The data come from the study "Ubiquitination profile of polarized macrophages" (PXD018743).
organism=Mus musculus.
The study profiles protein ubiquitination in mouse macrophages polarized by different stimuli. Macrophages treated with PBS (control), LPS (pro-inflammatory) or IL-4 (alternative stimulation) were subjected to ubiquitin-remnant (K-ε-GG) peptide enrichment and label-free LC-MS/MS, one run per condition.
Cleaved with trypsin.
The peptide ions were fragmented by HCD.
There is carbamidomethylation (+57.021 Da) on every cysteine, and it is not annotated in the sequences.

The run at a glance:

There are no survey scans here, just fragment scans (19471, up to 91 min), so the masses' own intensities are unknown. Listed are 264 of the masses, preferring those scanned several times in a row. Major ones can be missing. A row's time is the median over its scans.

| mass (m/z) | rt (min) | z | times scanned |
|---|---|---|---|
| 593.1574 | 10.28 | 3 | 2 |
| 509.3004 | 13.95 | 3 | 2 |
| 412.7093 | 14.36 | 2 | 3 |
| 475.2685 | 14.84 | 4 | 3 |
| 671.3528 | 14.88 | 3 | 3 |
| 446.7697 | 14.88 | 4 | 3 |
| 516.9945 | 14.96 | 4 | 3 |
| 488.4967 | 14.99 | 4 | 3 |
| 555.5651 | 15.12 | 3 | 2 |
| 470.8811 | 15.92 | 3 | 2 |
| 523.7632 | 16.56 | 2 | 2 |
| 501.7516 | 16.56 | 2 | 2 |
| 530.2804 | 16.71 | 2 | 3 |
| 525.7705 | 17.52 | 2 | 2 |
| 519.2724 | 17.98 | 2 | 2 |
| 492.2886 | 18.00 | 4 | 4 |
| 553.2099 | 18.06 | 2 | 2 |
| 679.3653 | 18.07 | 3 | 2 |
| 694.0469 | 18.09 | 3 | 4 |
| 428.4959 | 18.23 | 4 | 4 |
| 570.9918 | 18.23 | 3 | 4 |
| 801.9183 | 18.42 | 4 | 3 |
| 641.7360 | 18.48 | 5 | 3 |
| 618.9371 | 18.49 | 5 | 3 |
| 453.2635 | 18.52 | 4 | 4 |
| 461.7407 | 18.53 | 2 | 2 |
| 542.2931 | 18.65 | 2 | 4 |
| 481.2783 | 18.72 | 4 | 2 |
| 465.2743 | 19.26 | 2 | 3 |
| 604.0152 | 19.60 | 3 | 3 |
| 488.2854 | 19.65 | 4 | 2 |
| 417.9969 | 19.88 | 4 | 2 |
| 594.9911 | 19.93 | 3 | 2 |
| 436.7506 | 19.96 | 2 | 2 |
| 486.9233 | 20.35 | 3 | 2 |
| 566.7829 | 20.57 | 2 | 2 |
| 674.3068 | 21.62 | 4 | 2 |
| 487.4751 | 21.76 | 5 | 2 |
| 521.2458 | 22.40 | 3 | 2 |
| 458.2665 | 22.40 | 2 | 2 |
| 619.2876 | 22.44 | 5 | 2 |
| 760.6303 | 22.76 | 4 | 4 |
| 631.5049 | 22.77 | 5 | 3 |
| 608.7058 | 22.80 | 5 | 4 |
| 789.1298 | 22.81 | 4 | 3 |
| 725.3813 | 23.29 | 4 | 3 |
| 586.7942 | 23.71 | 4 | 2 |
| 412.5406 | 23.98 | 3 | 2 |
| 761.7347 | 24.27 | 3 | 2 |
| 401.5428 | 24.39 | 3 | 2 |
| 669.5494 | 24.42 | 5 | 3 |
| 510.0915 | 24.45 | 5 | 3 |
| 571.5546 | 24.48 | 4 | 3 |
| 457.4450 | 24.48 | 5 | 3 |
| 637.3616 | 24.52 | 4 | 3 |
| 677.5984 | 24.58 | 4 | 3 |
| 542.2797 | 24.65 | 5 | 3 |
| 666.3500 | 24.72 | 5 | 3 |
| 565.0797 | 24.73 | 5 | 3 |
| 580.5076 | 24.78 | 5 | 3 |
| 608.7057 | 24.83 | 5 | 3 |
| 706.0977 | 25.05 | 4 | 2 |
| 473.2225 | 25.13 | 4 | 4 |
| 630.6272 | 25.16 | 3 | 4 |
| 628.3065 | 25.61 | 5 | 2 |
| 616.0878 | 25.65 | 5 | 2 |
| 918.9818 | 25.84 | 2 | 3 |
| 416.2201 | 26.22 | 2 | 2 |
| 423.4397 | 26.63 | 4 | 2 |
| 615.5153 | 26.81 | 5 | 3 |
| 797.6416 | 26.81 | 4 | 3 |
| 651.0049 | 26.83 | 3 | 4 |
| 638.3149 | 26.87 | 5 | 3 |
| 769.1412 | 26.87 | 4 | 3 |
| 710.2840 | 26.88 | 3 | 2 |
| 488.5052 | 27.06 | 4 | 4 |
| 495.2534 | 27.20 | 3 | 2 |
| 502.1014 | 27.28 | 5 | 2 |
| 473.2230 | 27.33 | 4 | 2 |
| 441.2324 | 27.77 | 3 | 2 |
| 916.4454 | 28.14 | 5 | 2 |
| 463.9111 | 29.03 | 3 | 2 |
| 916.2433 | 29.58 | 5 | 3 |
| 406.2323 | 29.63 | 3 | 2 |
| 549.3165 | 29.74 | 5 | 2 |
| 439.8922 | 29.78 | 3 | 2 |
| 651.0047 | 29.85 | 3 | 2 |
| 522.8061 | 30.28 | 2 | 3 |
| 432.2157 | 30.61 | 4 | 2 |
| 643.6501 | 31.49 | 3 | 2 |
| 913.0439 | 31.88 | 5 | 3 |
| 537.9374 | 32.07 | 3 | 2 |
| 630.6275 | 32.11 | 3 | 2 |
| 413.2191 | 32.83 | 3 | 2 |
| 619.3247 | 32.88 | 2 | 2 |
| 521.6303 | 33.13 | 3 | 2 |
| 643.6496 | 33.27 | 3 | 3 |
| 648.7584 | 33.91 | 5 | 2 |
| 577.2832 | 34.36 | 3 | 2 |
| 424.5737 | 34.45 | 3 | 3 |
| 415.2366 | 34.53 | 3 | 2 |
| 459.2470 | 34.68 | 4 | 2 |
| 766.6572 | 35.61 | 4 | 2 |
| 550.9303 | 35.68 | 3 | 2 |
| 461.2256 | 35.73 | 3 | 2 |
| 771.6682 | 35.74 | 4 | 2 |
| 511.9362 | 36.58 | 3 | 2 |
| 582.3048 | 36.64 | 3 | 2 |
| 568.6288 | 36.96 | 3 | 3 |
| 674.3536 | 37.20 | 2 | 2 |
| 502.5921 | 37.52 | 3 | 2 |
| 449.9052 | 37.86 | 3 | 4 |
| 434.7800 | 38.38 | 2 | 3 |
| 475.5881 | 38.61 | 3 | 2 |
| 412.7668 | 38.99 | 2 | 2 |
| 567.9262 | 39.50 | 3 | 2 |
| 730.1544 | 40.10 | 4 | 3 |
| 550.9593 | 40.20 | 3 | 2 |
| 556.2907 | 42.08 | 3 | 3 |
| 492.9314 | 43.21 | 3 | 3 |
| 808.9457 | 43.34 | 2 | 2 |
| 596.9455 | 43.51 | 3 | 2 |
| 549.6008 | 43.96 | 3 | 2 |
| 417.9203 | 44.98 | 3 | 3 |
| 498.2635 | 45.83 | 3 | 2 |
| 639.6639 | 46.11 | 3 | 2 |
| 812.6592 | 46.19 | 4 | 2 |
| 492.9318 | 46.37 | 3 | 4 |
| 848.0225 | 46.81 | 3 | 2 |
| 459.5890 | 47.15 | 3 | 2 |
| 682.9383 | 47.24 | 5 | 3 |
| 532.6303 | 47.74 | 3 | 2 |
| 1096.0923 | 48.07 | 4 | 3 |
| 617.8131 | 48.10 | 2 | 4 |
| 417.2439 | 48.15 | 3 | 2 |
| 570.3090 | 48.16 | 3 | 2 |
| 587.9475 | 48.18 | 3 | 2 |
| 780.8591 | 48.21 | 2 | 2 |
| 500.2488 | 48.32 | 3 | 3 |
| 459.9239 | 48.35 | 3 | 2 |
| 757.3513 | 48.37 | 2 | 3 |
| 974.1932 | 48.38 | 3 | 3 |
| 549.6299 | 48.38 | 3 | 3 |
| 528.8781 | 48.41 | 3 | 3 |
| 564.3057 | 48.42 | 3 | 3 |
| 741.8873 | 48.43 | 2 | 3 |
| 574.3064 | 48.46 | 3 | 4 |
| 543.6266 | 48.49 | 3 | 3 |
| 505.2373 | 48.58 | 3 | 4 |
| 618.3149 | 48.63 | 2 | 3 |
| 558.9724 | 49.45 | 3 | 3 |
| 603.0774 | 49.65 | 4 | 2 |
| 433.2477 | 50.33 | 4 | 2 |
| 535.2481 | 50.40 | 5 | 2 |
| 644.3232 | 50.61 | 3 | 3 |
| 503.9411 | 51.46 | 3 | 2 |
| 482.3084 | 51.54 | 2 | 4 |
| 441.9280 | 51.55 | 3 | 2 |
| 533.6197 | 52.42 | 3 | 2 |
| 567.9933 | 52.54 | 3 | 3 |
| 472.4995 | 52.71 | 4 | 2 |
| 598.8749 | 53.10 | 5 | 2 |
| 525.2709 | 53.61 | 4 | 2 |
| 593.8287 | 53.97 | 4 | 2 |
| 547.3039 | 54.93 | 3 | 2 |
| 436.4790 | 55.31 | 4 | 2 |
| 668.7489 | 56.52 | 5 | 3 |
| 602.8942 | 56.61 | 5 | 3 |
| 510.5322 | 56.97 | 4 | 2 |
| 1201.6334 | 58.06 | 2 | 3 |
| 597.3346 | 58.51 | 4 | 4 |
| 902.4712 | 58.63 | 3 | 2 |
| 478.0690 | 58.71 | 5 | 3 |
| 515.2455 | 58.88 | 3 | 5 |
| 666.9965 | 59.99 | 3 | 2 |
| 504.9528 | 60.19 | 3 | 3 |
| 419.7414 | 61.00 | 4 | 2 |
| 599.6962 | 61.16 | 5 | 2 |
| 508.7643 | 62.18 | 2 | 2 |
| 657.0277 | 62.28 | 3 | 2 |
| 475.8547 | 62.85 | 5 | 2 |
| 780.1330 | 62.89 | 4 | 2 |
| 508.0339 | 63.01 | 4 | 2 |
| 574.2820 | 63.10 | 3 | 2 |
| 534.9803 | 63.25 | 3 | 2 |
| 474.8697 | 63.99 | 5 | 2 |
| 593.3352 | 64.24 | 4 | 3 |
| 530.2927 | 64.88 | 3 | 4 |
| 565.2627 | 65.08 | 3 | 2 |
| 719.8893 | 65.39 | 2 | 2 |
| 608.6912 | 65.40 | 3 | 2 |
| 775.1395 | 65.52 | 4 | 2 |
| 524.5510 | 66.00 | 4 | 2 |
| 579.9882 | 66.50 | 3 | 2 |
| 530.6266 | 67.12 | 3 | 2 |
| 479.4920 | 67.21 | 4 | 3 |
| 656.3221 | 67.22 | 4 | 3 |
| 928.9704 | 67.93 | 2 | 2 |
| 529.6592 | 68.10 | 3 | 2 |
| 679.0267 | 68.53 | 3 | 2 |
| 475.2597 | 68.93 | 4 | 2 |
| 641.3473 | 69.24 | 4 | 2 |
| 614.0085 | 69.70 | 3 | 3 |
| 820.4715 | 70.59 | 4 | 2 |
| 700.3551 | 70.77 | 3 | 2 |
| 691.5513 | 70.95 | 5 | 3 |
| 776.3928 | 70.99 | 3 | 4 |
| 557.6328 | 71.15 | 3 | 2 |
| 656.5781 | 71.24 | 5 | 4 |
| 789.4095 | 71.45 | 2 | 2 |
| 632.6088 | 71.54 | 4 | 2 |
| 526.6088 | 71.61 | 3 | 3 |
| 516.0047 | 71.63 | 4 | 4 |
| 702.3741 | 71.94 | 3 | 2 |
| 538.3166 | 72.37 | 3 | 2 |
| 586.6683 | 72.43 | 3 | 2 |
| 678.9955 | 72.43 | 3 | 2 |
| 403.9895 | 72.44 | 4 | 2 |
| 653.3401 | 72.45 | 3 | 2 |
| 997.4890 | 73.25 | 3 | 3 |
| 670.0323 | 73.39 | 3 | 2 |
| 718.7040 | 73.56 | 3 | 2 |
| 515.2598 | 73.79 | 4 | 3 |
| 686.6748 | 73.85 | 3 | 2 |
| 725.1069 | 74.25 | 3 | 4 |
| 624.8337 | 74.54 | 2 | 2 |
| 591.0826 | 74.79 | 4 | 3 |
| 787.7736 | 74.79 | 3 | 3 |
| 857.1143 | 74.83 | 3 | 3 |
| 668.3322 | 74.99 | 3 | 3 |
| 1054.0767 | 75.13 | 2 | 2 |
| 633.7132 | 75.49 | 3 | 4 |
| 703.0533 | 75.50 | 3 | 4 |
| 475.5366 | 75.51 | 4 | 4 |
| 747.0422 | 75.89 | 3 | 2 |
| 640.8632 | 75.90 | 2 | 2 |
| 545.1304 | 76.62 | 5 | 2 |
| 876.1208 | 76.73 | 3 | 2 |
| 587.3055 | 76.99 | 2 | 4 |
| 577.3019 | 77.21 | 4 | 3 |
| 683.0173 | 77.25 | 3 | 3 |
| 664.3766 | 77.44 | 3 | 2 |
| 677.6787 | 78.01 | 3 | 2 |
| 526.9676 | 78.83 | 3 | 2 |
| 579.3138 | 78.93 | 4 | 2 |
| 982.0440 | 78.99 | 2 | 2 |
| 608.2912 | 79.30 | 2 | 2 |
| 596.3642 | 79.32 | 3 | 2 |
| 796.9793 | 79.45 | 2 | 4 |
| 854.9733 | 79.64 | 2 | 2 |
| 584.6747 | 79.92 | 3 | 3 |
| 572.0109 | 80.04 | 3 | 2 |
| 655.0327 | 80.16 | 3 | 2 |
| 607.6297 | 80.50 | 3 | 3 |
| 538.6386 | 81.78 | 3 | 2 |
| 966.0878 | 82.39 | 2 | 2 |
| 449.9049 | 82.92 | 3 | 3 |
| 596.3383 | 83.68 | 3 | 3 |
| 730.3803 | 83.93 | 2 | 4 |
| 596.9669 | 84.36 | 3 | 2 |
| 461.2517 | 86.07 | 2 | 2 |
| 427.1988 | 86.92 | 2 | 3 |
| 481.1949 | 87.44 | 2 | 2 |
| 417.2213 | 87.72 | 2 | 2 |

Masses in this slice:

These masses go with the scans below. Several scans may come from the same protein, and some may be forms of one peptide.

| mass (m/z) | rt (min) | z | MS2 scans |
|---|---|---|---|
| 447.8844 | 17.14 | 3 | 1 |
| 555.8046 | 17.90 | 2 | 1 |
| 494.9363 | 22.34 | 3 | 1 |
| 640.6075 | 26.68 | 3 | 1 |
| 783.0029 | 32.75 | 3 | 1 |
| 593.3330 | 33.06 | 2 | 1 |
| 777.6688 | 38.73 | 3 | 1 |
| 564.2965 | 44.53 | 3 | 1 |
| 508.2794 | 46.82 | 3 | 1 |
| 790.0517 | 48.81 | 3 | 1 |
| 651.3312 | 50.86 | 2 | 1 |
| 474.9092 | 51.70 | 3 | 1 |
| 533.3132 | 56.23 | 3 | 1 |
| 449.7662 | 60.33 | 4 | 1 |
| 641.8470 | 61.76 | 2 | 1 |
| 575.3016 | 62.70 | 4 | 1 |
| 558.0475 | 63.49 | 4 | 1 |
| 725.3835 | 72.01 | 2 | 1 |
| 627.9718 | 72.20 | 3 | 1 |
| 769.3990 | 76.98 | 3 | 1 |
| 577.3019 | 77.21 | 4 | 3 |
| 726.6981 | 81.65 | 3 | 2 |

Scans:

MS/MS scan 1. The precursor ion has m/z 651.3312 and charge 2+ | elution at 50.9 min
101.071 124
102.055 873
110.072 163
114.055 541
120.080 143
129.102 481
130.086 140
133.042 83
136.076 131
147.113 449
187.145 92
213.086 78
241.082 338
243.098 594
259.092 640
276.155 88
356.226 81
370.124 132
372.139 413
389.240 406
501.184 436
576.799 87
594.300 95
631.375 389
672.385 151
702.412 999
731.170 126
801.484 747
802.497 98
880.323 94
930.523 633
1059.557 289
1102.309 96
Peptide matches:
#1 (+42.01)-AEEEVAK(+114.04)LEK, probability 99%
From: Rabankyrin-5 (Ankfy1, Q810B6)
Labelled peaks:
102.055: immonium E
114.055: b1
129.102: y1-18
130.086: y1-17
147.113: y1
241.082: internal-EE-18
243.098: b2
259.092: internal-EE
276.155: y2
356.226: internal-K(+114.04)L
372.139: b3
389.240: y3
501.184: b4
631.375: y4
702.412: y5
801.484: y6
930.523: y7
1059.557: y8

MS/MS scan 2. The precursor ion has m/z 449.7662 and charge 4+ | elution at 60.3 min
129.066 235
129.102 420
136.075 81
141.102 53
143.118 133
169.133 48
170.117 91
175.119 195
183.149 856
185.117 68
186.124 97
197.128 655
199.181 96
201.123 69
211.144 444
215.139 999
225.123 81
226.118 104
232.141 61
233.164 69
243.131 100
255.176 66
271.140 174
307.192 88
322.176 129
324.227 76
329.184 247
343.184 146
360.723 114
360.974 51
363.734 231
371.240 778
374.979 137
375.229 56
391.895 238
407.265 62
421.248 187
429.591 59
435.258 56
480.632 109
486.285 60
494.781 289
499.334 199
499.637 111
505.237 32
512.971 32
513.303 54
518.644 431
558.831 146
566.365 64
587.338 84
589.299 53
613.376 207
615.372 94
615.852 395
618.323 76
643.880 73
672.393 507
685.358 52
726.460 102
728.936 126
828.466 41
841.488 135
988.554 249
Peptide matches:
#1 EIPIIK(+114.04)FDLNKPVR, probability 99%
From: Rabankyrin-5 (Ankfy1, Q810B6)
Labelled peaks:
169.133: internal-PV-28
175.119: y1
183.149: internal-IP-28
186.124: y3^2
197.128: internal-PV
211.144: internal-IP
215.139: a2
225.123: b2-18
243.131: b2
307.192: y5^2
322.176: b3-18
324.227: internal-IPI
363.734: y6^2
371.240: y3
421.248: y7^2
435.258: b4-18
494.781: y8^2
499.334: y4
505.237: internal-K(+114.04)FD
518.644: y12^3
566.365: internal-PIIK(+114.04)
613.376: y5
615.852: y9^2
618.323: internal-IK(+114.04)FD
672.393: y10^2
726.460: y6
728.936: y11^2
828.466: internal-PIIK(+114.04)FD
841.488: y7
988.554: y8

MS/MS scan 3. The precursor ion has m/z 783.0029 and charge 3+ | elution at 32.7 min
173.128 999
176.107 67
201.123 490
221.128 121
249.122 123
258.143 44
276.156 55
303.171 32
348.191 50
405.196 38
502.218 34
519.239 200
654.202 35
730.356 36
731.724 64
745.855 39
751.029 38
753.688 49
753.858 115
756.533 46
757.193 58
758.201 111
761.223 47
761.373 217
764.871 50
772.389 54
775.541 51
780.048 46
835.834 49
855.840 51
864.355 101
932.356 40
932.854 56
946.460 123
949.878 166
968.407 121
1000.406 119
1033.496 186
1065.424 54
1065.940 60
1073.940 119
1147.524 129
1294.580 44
Peptide matches:
#1 SLFTGNGSCEM(+15.99)NSGQK(+114.04)NEEK, probability 99%
From: Paired amphipathic helix protein Sin3b (Sin3b, Q62141)
Labelled peaks:
173.128: a2
201.123: b2
221.128: internal-FT-28
249.122: internal-FT
258.143: y2-18
276.156: y2
348.191: b3
405.196: y3
502.218: y4-17
519.239: y4
761.373: y5
835.834: y13^2
855.840: y14-17^2
864.355: y14^2
946.460: y7
949.878: y16^2
968.407: y17-64^2
1000.406: y17^2
1033.496: y8
1065.424: y18-17^2
1073.940: y18^2
1147.524: y9
1294.580: y10

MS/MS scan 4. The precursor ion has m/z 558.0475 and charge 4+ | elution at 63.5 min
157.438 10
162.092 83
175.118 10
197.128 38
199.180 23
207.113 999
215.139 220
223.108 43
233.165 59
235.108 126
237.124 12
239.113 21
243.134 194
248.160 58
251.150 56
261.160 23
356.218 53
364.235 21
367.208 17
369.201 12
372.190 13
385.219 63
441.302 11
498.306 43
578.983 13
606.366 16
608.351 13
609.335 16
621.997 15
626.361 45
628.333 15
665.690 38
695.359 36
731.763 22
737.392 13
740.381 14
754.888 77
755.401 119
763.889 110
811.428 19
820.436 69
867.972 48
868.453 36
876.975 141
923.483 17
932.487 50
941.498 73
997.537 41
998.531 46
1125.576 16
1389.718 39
Peptide matches:
#1 SFLEILHTYQK(+114.04)EQLHTK, probability 99%
From: Paired amphipathic helix protein Sin3b (Sin3b, Q62141)
Labelled peaks:
207.113: a2
215.139: internal-LE-28
233.165: internal-FL-28
235.108: b2
239.113: internal-HT
243.134: internal-LE
248.160: y2
251.150: internal-LH
261.160: internal-FL
356.218: internal-LEI
364.235: internal-ILH
367.208: y3-18
369.201: y6-18^2
372.190: internal-K(+114.04)E
385.219: y3
498.306: y4
608.351: y5-18
609.335: y5-17
626.361: y5
665.690: y15^3
695.359: y10^2
737.392: y6-18
754.888: y11-18^2
755.401: y6
763.889: y11^2
811.428: y12-18^2
820.436: y12^2
867.972: y13-18^2
868.453: y13-17^2
876.975: y13^2
923.483: b8-18
932.487: y14-18^2
941.498: b8
997.537: y7
1389.718: y10

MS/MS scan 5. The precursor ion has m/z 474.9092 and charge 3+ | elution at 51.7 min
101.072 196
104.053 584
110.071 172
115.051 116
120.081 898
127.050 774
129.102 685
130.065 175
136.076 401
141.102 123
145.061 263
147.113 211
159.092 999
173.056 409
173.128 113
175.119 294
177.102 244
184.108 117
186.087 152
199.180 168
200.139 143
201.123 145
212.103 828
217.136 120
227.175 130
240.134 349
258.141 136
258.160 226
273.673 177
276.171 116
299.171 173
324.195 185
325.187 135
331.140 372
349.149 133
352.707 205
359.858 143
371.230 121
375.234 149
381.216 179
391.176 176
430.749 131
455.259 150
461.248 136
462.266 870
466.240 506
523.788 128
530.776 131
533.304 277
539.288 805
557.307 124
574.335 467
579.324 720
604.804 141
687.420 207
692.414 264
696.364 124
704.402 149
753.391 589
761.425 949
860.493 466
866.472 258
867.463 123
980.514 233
Peptide matches:
#1 GDGFWVGK(+114.04)SSLR, probability 99%
From: Ubiquitin carboxyl-terminal hydrolase 48 (Usp48, Q3V0C5)
Labelled peaks:
120.081: immonium F
145.061: a2
159.092: immonium W
173.056: b2
175.119: y1
352.707: y5^2
375.234: y3
381.216: y6^2
391.176: internal-GFW
430.749: y7^2
462.266: y4
523.788: y8^2
704.402: y5
761.425: y6
860.493: y7

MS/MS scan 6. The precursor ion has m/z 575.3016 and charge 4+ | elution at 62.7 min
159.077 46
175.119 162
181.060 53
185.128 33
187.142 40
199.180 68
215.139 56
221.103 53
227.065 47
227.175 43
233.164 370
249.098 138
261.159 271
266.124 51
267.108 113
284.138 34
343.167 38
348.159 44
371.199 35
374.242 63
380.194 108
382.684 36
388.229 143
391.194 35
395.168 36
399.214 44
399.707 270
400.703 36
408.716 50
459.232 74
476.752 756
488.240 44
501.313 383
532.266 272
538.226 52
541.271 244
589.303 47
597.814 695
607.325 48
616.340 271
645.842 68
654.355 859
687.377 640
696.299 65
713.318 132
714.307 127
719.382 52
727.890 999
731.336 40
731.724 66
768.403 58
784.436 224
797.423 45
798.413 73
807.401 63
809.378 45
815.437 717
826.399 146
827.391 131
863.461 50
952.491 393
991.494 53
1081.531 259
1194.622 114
Peptide matches:
#1 QDSK(+114.04)SALFLLEHQADINVR, probability 99%
From: Rabankyrin-5 (Ankfy1, Q810B6)
Labelled peaks:
159.077: internal-SA
175.119: y1
185.128: internal-AL
199.180: internal-LL-28
227.065: b2-17
227.175: internal-LL
233.164: internal-LF-28
249.098: internal-EH-18
261.159: internal-LF
266.124: internal-HQ
267.108: internal-EH
371.199: y3-17
374.242: internal-LFL
380.194: internal-LEH
388.229: y3
395.168: internal-EHQ
399.214: y7-18^2
399.707: y7-17^2
476.752: y8^2
501.313: y4
532.266: y9-18^2
541.271: y9^2
589.303: y10-17^2
597.814: y10^2
616.340: y5
645.842: y11-17^2
654.355: y11^2
687.377: y6
713.318: b6-18
714.307: b6-17
719.382: y12-17^2
727.890: y12^2
731.336: b6
784.436: y13^2
797.423: y7-18
798.413: y7-17
815.437: y7
826.399: b7-18
827.391: b7-17
863.461: y15^2
952.491: y8
991.494: b8
1081.531: y9
1194.622: y10

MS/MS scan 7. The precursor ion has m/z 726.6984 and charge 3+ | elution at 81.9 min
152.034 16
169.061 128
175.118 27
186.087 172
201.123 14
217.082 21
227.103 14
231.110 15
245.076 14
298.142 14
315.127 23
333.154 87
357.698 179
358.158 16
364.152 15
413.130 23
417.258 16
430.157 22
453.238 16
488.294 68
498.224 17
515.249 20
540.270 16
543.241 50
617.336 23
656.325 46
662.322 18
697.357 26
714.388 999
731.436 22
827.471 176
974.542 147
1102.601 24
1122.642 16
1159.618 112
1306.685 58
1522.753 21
Peptide matches:
#1 GQEDLLSEFGQFLPEAK(+114.04)R, probability 99%
From: Paired amphipathic helix protein Sin3b (Sin3b, Q62141)
Labelled peaks:
169.061: b2-17
175.118: y1
186.087: b2
201.123: internal-LS
217.082: internal-SE
227.103: internal-PE
245.076: internal-ED
315.127: b3
333.154: internal-FGQ
357.698: y5^2
358.158: internal-EDL
364.152: internal-SEF
413.130: b4-17
417.258: y2
430.157: b4
488.294: y3
515.249: a5
543.241: b5
617.336: y4
656.325: b6
697.357: y5-17
714.388: y5
827.471: y6
974.542: y7
1102.601: y8
1159.618: y9
1306.685: y10
1522.753: y12

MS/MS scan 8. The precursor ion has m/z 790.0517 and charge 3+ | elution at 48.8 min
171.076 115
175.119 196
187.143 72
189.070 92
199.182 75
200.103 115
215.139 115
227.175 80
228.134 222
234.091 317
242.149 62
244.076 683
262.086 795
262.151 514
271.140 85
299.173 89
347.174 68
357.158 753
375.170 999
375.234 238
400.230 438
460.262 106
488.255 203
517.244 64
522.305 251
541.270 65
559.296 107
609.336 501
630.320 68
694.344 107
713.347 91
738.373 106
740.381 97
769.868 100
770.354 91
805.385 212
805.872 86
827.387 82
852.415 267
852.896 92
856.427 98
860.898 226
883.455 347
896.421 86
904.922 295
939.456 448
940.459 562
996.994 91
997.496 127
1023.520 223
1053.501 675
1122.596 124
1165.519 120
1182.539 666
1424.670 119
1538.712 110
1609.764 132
Peptide matches:
#1 CTLLAAQANK(+114.04)ENSNESFISR with an M+1 precursor, probability 99%
From: Rabankyrin-5 (Ankfy1, Q810B6)
Labelled peaks:
175.119: y1
187.143: internal-TL-28
199.182: internal-LL-28
200.103: internal-AQ
215.139: internal-TL
227.175: internal-LL
234.091: a2
244.076: b2-18
262.086: b2
262.151: y2
271.140: internal-AAQ
347.174: a3
357.158: b3-18
375.170: b3
375.234: y3
460.262: a4
488.255: b4
522.305: y4
541.270: b5-18
559.296: b5
609.336: y5
630.320: b6
738.373: y6
740.381: b7-18
769.868: y12^2
805.385: y13^2
852.415: y7
860.898: y14-17^2
896.421: y15-17^2
904.922: y15^2
939.456: y8
940.459: y16^2
996.994: y17^2
997.496: y17^2 M+1
1053.501: y9
1165.519: y10-17
1182.539: y10
1424.670: y11
1538.712: y12
1609.764: y13

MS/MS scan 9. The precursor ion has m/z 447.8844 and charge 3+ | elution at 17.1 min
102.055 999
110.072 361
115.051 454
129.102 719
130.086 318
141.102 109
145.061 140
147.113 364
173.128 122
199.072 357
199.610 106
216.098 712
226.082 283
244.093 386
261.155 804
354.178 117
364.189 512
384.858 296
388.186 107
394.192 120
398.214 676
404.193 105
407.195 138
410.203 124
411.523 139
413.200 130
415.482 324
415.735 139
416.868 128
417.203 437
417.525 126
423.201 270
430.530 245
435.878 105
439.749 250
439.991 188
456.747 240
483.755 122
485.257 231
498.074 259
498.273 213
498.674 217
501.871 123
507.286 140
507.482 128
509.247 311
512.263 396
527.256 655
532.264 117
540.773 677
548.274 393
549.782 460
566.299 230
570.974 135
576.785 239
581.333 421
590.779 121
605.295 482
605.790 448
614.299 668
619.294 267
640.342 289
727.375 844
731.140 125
Peptide matches:
#1 NEEK(+114.04)SLEHNK, probability 99%
From: Paired amphipathic helix protein Sin3b (Sin3b, Q62141)
Labelled peaks:
102.055: immonium E
110.072: immonium H
129.102: y1-18
130.086: y1-17
147.113: y1
199.610: y3^2
216.098: a2
226.082: b2-18
244.093: b2
261.155: y2
364.189: y6^2
398.214: y3
485.257: y7^2
509.247: y4-18
527.256: y4
540.773: y8-18^2
549.782: y8^2
605.295: y9-18^2
605.790: y9-17^2
614.299: y9^2
640.342: y5
727.375: y6

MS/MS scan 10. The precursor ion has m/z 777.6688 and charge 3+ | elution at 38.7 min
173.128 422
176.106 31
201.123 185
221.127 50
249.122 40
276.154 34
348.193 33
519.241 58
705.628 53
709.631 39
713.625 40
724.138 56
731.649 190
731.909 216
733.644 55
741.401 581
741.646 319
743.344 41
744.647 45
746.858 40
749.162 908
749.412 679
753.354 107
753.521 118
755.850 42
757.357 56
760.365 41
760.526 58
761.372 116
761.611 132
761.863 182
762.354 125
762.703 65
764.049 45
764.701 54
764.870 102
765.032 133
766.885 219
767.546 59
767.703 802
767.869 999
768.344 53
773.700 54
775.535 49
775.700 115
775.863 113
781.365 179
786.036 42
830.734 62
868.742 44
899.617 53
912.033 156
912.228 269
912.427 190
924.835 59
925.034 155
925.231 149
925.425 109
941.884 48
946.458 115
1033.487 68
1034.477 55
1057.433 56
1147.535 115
Compared with scan 3, this peptide measures about 16.00 Da lighter. Shared peaks include that scan's b2, b3, y2, y4, y5, y7, y8 and y9. Moved by the same mass, divided by the ion's charge: that scan's y16^2 to 941.884.
Peptide matches:
#1 SLFTGNGSCEMNSGQK(+114.04)NEEK, probability 55%
#2 SLFTGNGSCEMNSGQKNEEK(+114.04), probability 30%
From: Paired amphipathic helix protein Sin3b (Sin3b, Q62141)
Labelled peaks, taking the likeliest candidate:
173.128: a2
201.123: b2
276.154: y2
348.193: b3
519.241: y4
761.372: y5
941.884: y16^2
946.458: y7
1033.487: y8
1057.433: y18-17^2
1147.535: y9

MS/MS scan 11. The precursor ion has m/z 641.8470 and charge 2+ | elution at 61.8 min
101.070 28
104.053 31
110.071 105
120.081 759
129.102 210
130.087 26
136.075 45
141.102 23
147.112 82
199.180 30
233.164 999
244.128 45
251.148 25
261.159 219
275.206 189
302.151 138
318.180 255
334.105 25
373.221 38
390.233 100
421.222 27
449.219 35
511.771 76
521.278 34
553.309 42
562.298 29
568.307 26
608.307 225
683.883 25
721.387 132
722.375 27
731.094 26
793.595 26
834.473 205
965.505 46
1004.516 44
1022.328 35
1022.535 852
Peptide matches:
#1 FLYK(+114.04)GEGLNK, probability 70%
From: Cytohesin-3 (Cyth3, O08967) (or a close relative), if the peptide is right
Labelled peaks:
120.081: immonium F
129.102: y1-18
130.087: y1-17
136.075: immonium Y
147.112: y1
233.164: a2
244.128: y2-17
261.159: b2
421.222: y7-18^2
511.771: b8^2
568.307: y9^2
1004.516: b8-18
1022.535: b8

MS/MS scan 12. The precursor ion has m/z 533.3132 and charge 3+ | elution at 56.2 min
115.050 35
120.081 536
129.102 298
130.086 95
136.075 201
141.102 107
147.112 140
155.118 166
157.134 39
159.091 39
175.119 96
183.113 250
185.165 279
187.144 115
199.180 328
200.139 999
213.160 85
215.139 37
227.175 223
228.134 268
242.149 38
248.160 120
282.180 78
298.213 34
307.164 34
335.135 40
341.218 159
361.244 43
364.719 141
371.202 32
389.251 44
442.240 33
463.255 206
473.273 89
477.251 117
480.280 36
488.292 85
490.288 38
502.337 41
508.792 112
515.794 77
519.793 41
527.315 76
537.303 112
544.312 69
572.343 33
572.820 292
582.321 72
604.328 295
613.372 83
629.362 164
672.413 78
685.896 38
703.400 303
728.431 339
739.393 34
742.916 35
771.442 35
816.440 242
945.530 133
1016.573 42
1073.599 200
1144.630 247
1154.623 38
Peptide matches:
#1 NLLLAGAK(+114.04)VNELTK, probability 99%
From: Rabankyrin-5 (Ankfy1, Q810B6)
Labelled peaks:
129.102: y1-18
130.086: y1-17
147.112: y1
187.144: internal-LT-28
199.180: internal-LL-28
200.139: a2
215.139: internal-LT
227.175: internal-LL
228.134: b2
242.149: internal-LAG
248.160: y2
298.213: internal-LLA
341.218: b3
361.244: y3
371.202: internal-GAK(+114.04)
442.240: internal-AGAK(+114.04)
473.273: y7^2
490.288: y4
508.792: y8^2
527.315: parent-18^3
537.303: y9^2
572.820: y10^2
604.328: y5
629.362: y11^2
685.896: y12^2
703.400: y6
945.530: y7
1016.573: y8
1073.599: y9
1144.630: y10

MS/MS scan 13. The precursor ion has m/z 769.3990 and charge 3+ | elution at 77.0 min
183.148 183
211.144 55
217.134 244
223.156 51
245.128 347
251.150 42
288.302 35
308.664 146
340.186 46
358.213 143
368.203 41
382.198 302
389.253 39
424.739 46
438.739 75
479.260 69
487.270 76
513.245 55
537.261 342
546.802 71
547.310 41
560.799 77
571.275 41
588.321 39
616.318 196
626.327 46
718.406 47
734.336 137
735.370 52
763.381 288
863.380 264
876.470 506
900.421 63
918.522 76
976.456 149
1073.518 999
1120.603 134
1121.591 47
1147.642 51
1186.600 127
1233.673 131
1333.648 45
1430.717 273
Peptide matches:
#1 HLIDHFIPFLPLEYCHVR, probability 99%
From: Torsin-3A (Tor3a, Q9ER38)
Labelled peaks:
183.148: internal-IP-28
211.144: internal-IP
217.134: internal-PF-28
223.156: a2
245.128: internal-PF
251.150: b2
308.664: b5^2
340.186: internal-PLE
358.213: internal-FIP
382.198: b6^2
438.739: b7^2
479.260: b4
487.270: b8^2
513.245: internal-IDHF
537.261: y8^2
560.799: b9^2
571.275: y4
588.321: a5
616.318: b5
734.336: y5
763.381: b6
863.380: y6
876.470: b7
976.456: y7
1073.518: y8
1186.600: y9
1233.673: b10
1430.717: y11

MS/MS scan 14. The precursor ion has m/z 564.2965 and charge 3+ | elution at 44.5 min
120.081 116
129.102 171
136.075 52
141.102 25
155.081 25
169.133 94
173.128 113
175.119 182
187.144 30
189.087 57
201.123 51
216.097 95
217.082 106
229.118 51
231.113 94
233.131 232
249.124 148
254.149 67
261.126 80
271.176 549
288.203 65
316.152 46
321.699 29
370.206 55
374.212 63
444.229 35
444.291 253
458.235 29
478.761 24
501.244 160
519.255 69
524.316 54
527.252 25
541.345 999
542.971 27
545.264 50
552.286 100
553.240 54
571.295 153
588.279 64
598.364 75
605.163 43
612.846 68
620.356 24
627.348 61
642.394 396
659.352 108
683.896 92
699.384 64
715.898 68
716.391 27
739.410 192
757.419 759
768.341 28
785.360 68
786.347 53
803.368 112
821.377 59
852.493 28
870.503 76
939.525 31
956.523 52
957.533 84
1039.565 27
Peptide matches:
#1 EFK(+114.04)SQSIDTPGVIR, probability 99%
From: Paired amphipathic helix protein Sin3b (Sin3b, Q62141)
Labelled peaks:
120.081: immonium F
155.081: internal-PG
173.128: internal-SI-28
175.119: y1
189.087: internal-DT-28
201.123: internal-SI
216.097: internal-SQ
217.082: internal-DT
229.118: internal-ID
249.124: a2
254.149: internal-PGV
271.176: y5^2
288.203: y2
316.152: internal-SID
321.699: y6^2
370.206: y7-18^2
444.291: y4
458.235: internal-K(+114.04)SQ
501.244: b3-18
519.255: b3
524.316: y5-17
541.345: y5
545.264: internal-K(+114.04)SQS
588.279: b4-18
642.394: y6
739.410: y7-18
757.419: y7
803.368: b6-18
821.377: b6
852.493: y8-18
870.503: y8
939.525: y9-18
957.533: y9
Probably co-isolated: M(+15.99)LITIM(+15.99)GTVKPNANR, 3+, precursor 564.30. Ions: b2 261.126, b3 374.212, y5 571.295, y6 699.384, y9 956.523

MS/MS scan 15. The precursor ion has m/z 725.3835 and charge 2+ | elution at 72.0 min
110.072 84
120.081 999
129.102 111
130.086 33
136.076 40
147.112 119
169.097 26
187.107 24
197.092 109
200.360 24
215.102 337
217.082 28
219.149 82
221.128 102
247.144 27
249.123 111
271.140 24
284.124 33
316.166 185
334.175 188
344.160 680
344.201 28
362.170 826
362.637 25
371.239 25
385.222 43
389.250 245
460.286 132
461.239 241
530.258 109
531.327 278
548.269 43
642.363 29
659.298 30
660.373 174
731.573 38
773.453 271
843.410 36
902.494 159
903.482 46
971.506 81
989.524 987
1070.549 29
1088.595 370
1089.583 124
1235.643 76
Peptide matches:
#1 (+42.01)-ATFVSELEAAK(+114.04)K, probability 99%
From: Transcriptional adapter 1 (Tada1, Q99LM9)
Labelled peaks:
120.081: immonium F
129.102: y1-18
130.086: y1-17
147.112: y1
187.107: a2
197.092: b2-18
215.102: b2
217.082: internal-SE
219.149: internal-FV-28
221.128: internal-TF-28
247.144: internal-FV
249.123: internal-TF
334.175: a3
344.160: b3-18
362.170: b3
371.239: y2-18
389.250: y2
460.286: y3
461.239: b4
530.258: b5-18
531.327: y4
548.269: b5
659.298: b6-18
773.453: y6
902.494: y7
971.506: y8-18
989.524: y8
1088.595: y9

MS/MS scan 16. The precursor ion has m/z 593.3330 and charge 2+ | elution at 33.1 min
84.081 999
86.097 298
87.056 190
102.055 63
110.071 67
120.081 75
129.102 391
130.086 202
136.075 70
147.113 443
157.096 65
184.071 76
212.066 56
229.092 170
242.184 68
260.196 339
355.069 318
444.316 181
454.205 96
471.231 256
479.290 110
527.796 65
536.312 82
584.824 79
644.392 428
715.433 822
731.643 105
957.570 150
Peptide matches:
#1 NNK(+114.04)AAEAILK, probability 99%
From: Rabankyrin-5 (Ankfy1, Q810B6)
Labelled peaks:
84.081: immonium K-17
86.097: immonium L/I
87.056: a1
102.055: immonium E
129.102: y1-18
130.086: y1-17
147.113: y1
212.066: b2-17
229.092: b2
242.184: y2-18
260.196: y2
444.316: y4
454.205: b3-17
471.231: b3
479.290: y8^2
527.796: y9-17^2
536.312: y9^2
584.824: parent-17^2
644.392: y6
715.433: y7
957.570: y8

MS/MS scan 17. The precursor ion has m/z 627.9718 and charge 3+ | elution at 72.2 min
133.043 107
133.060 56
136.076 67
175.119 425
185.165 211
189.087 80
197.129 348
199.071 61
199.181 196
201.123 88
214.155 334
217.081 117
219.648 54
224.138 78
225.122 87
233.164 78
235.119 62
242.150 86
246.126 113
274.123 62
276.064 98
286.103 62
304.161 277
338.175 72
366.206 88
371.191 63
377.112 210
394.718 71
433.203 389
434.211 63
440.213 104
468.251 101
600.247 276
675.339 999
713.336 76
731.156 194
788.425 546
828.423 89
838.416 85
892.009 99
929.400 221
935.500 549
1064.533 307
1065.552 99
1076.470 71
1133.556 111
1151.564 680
Peptide matches:
#1 QLTDCISEFLK(+114.04)EER, probability 99%
From: Ubiquitin carboxyl-terminal hydrolase 48 (Usp48, Q3V0C5)
Labelled peaks:
133.043: immonium C(cam)
175.119: y1
189.087: internal-TD-28
199.071: internal-TD-18
201.123: internal-IS
214.155: a2
217.081: internal-TD
224.138: b2-18
225.122: b2-17
242.150: b2
246.126: internal-CI-28
274.123: internal-CI
276.064: internal-DC
304.161: y2
338.175: y4^2
377.112: internal-TDC
394.718: y5^2
433.203: y3
440.213: b4-18
468.251: y6^2
600.247: b5-18
675.339: y4
713.336: b6-18
788.425: y5
929.400: b8-18
935.500: y6
1064.533: y7
1076.470: b9-18
1133.556: y8-18
1151.564: y8

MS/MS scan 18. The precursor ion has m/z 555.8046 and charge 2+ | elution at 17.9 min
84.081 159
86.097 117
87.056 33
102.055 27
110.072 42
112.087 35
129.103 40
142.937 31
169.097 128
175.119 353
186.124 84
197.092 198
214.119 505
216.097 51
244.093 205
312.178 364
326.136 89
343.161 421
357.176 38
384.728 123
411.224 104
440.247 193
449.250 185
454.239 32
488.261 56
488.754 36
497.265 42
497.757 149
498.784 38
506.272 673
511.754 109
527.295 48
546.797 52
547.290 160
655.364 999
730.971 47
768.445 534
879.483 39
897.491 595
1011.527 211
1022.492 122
Peptide matches:
#1 VNELTK(+114.04)HR, probability 99%
From: Rabankyrin-5 (Ankfy1, Q810B6)
Labelled peaks:
86.097: immonium L/I
87.056: immonium N
102.055: immonium E
110.072: immonium H
112.087: immonium R-17
175.119: y1
186.124: a2
197.092: b2-17
214.119: b2
216.097: internal-NE-28
244.093: internal-NE
312.178: y2
326.136: b3-17
343.161: b3
357.176: internal-NEL
384.728: y5^2
440.247: y6-18^2
449.250: y6^2
497.265: y7-18^2
497.757: y7-17^2
506.272: y7^2
546.797: parent-18^2
547.290: parent-17^2
655.364: y4
768.445: y5
879.483: y6-18
897.491: y6
1011.527: y7

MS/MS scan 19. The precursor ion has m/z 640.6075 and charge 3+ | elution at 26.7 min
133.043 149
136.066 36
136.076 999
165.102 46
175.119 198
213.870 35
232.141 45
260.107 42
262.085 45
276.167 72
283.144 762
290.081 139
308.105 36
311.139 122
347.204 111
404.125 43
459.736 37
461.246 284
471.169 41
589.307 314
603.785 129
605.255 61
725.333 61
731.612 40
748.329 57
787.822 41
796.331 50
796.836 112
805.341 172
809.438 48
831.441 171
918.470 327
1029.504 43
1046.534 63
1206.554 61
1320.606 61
Peptide matches:
#1 YFCENCQSK(+114.04)QNATR, probability 99%
From: Ubiquitin carboxyl-terminal hydrolase 48 (Usp48, Q3V0C5)
Labelled peaks:
133.043: immonium C(cam)
136.076: immonium Y
165.102: y3-18^2
175.119: y1
262.085: internal-CE-28
276.167: y2
283.144: a2
290.081: internal-CE
308.105: internal-FC
311.139: b2
347.204: y3
404.125: internal-CEN
459.736: y7^2
461.246: y4
471.169: b3
589.307: y5
603.785: y9^2
725.333: y11^2
796.331: y12-18^2
796.836: y12-17^2
805.341: y12^2
831.441: y6
918.470: y7
1029.504: y8-17
1046.534: y8
1206.554: y9
1320.606: y10

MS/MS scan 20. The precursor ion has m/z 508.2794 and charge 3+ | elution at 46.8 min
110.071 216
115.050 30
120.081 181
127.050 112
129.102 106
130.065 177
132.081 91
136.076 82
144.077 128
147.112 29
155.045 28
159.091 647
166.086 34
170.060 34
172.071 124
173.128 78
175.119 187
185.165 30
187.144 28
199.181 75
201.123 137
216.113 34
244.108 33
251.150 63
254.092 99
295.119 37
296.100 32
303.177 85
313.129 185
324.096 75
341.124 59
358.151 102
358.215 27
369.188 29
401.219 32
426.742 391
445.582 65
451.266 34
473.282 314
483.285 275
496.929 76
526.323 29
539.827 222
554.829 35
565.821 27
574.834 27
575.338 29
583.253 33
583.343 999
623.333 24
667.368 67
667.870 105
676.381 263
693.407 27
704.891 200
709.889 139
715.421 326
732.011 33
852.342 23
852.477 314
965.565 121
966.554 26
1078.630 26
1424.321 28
Peptide matches:
#1 NGWSLLHK(+114.04)GIQR, probability 99%
From: Rabankyrin-5 (Ankfy1, Q810B6)
Labelled peaks:
110.071: immonium H
144.077: a2
155.045: b2-17
159.091: immonium W
172.071: b2
173.128: internal-SL-28
175.119: y1
201.123: internal-SL
216.113: internal-GW-28
244.108: internal-GW
251.150: internal-LH
303.177: y2
341.124: b3-17
358.151: b3
358.215: y5^2
426.742: y6^2
451.266: internal-SLLH
473.282: y4
483.285: y7^2
539.827: y8^2
574.834: y9-17^2
575.338: y9-17^2 M+1
583.343: y9^2
667.870: y10-17^2
676.381: y10^2
704.891: y11^2
715.421: y5
852.477: y6
965.565: y7

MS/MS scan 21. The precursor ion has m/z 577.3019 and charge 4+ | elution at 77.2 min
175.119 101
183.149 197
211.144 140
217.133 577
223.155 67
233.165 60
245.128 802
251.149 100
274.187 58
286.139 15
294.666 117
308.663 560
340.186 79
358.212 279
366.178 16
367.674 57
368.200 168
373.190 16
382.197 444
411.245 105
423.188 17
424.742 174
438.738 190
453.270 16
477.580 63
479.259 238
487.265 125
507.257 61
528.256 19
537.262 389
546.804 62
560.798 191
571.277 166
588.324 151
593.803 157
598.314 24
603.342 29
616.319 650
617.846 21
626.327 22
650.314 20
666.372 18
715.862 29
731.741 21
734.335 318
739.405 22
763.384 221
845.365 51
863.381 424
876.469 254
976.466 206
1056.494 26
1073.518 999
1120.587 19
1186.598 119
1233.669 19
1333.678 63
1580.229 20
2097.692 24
The same neutral mass as scan 13, at another charge and at about the same time. Shared peaks include scan 13's b10, y4, y5, y6, y7, y8, y8^2 and y9.
Peptide matches:
#1 HLIDHFIPFLPLEYCHVR, probability 99%
From: Torsin-3A (Tor3a, Q9ER38)
Labelled peaks:
175.119: y1
183.149: internal-IP-28
211.144: internal-IP
217.133: internal-PF-28
223.155: a2
245.128: internal-PF
251.149: b2
274.187: y2
286.139: y4^2
308.663: b5^2
340.186: internal-PLE
358.212: internal-FIP
366.178: internal-IDH
367.674: y5^2
373.190: b6-18^2
382.197: b6^2
411.245: y3
423.188: y6-18^2
438.738: b7^2
453.270: internal-LPLE
477.580: y11^3
479.259: b4
487.265: b8^2
528.256: y8-18^2
537.262: y8^2
560.798: b9^2
571.277: y4
588.324: a5
593.803: y9^2
598.314: b5-18
616.319: b5
715.862: y11^2
734.335: y5
763.384: b6
845.365: y6-18
863.381: y6
876.469: b7
976.466: y7
1056.494: y8-17
1073.518: y8
1120.587: b9
1186.598: y9
1233.669: b10
1333.678: y10

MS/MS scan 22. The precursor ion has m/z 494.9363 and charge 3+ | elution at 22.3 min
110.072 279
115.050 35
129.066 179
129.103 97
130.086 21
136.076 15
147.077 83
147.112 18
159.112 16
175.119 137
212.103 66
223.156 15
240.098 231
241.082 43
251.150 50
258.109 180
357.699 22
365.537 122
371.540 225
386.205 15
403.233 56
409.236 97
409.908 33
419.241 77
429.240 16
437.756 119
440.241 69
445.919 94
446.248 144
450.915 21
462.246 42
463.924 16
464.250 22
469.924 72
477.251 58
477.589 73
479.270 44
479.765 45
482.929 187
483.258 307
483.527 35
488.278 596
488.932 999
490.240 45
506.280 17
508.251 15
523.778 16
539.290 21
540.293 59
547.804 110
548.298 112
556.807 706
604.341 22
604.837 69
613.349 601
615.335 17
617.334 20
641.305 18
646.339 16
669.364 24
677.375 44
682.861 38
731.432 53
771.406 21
Peptide matches:
#1 EQLHTK(+114.04)GRPFR, probability 99%
From: Paired amphipathic helix protein Sin3b (Sin3b, Q62141)
Labelled peaks:
110.072: immonium H
175.119: y1
223.156: internal-LH-28
240.098: b2-18
241.082: b2-17
251.150: internal-LH
258.109: b2
371.540: y8^3
409.236: y9^3
419.241: y3
429.240: y6-17^2
437.756: y6^2
479.270: y7-18^2
479.765: y7-17^2
488.278: y7^2
488.932: parent-18^3
490.240: b4-18
508.251: b4
523.778: b8-18^2
547.804: y8-18^2
548.298: y8-17^2
556.807: y8^2
604.341: y9-18^2
604.837: y9-17^2
613.349: y9^2
615.335: y5-17
677.375: y10^2

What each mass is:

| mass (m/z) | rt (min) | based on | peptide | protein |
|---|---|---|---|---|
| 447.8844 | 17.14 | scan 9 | NEEK(+114.04)SLEHNK | Sin3b |
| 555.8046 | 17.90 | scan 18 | VNELTK(+114.04)HR | Ankfy1 |
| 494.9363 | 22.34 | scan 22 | EQLHTK(+114.04)GRPFR | Sin3b |
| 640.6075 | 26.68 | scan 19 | YFCENCQSK(+114.04)QNATR | Usp48 |
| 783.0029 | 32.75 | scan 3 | SLFTGNGSCEM(+15.99)NSGQK(+114.04)NEEK | Sin3b |
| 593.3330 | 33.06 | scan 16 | NNK(+114.04)AAEAILK | Ankfy1 |
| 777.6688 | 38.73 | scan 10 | SLFTGNGSCEMNSGQK(+114.04)NEEK (site uncertain) | Sin3b |
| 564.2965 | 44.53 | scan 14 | EFK(+114.04)SQSIDTPGVIR | Sin3b |
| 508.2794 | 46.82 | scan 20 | NGWSLLHK(+114.04)GIQR | Ankfy1 |
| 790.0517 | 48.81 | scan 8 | CTLLAAQANK(+114.04)ENSNESFISR with an M+1 precursor | Ankfy1 |
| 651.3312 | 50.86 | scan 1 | (+42.01)-AEEEVAK(+114.04)LEK | Ankfy1 |
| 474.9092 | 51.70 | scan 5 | GDGFWVGK(+114.04)SSLR | Usp48 |
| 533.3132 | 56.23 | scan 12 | NLLLAGAK(+114.04)VNELTK | Ankfy1 |
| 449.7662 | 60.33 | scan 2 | EIPIIK(+114.04)FDLNKPVR | Ankfy1 |
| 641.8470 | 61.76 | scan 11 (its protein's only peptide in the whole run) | FLYK(+114.04)GEGLNK (uncertain) | Cyth3 (or a close relative), if the peptide is right (rests on one peptide) |
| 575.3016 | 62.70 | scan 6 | QDSK(+114.04)SALFLLEHQADINVR | Ankfy1 |
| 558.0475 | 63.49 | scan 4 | SFLEILHTYQK(+114.04)EQLHTK | Sin3b |
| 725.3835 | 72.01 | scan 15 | (+42.01)-ATFVSELEAAK(+114.04)K | Tada1 |
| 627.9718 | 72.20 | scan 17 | QLTDCISEFLK(+114.04)EER | Usp48 |
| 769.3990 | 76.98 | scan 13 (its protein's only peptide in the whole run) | HLIDHFIPFLPLEYCHVR | Tor3a (rests on one peptide) |
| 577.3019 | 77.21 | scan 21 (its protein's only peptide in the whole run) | HLIDHFIPFLPLEYCHVR | Tor3a (rests on one peptide) |
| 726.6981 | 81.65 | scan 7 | GQEDLLSEFGQFLPEAK(+114.04)R | Sin3b |

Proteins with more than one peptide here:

- Scans 1, 2, 6, 8, 12, 16, 18 and 20: 8 peptides of Rabankyrin-5 (Ankfy1, Q810B6). These scans cover residues 2-11, 34-53, 288-299, 633-651, 849-858, 924-939 and 1141-1154 of its 1169 residues.
- Scans 3, 4, 7, 9, 10, 14 and 22: 6 peptides of Paired amphipathic helix protein Sin3b (Sin3b, Q62141). These scans cover residues 64-77, 177-198 and 215-258 of its 1098 residues.
- Scans 5, 17 and 19: 3 peptides of Ubiquitin carboxyl-terminal hydrolase 48 (Usp48, Q3V0C5). These scans cover residues 248-261, 268-281 and 587-598 of its 1052 residues.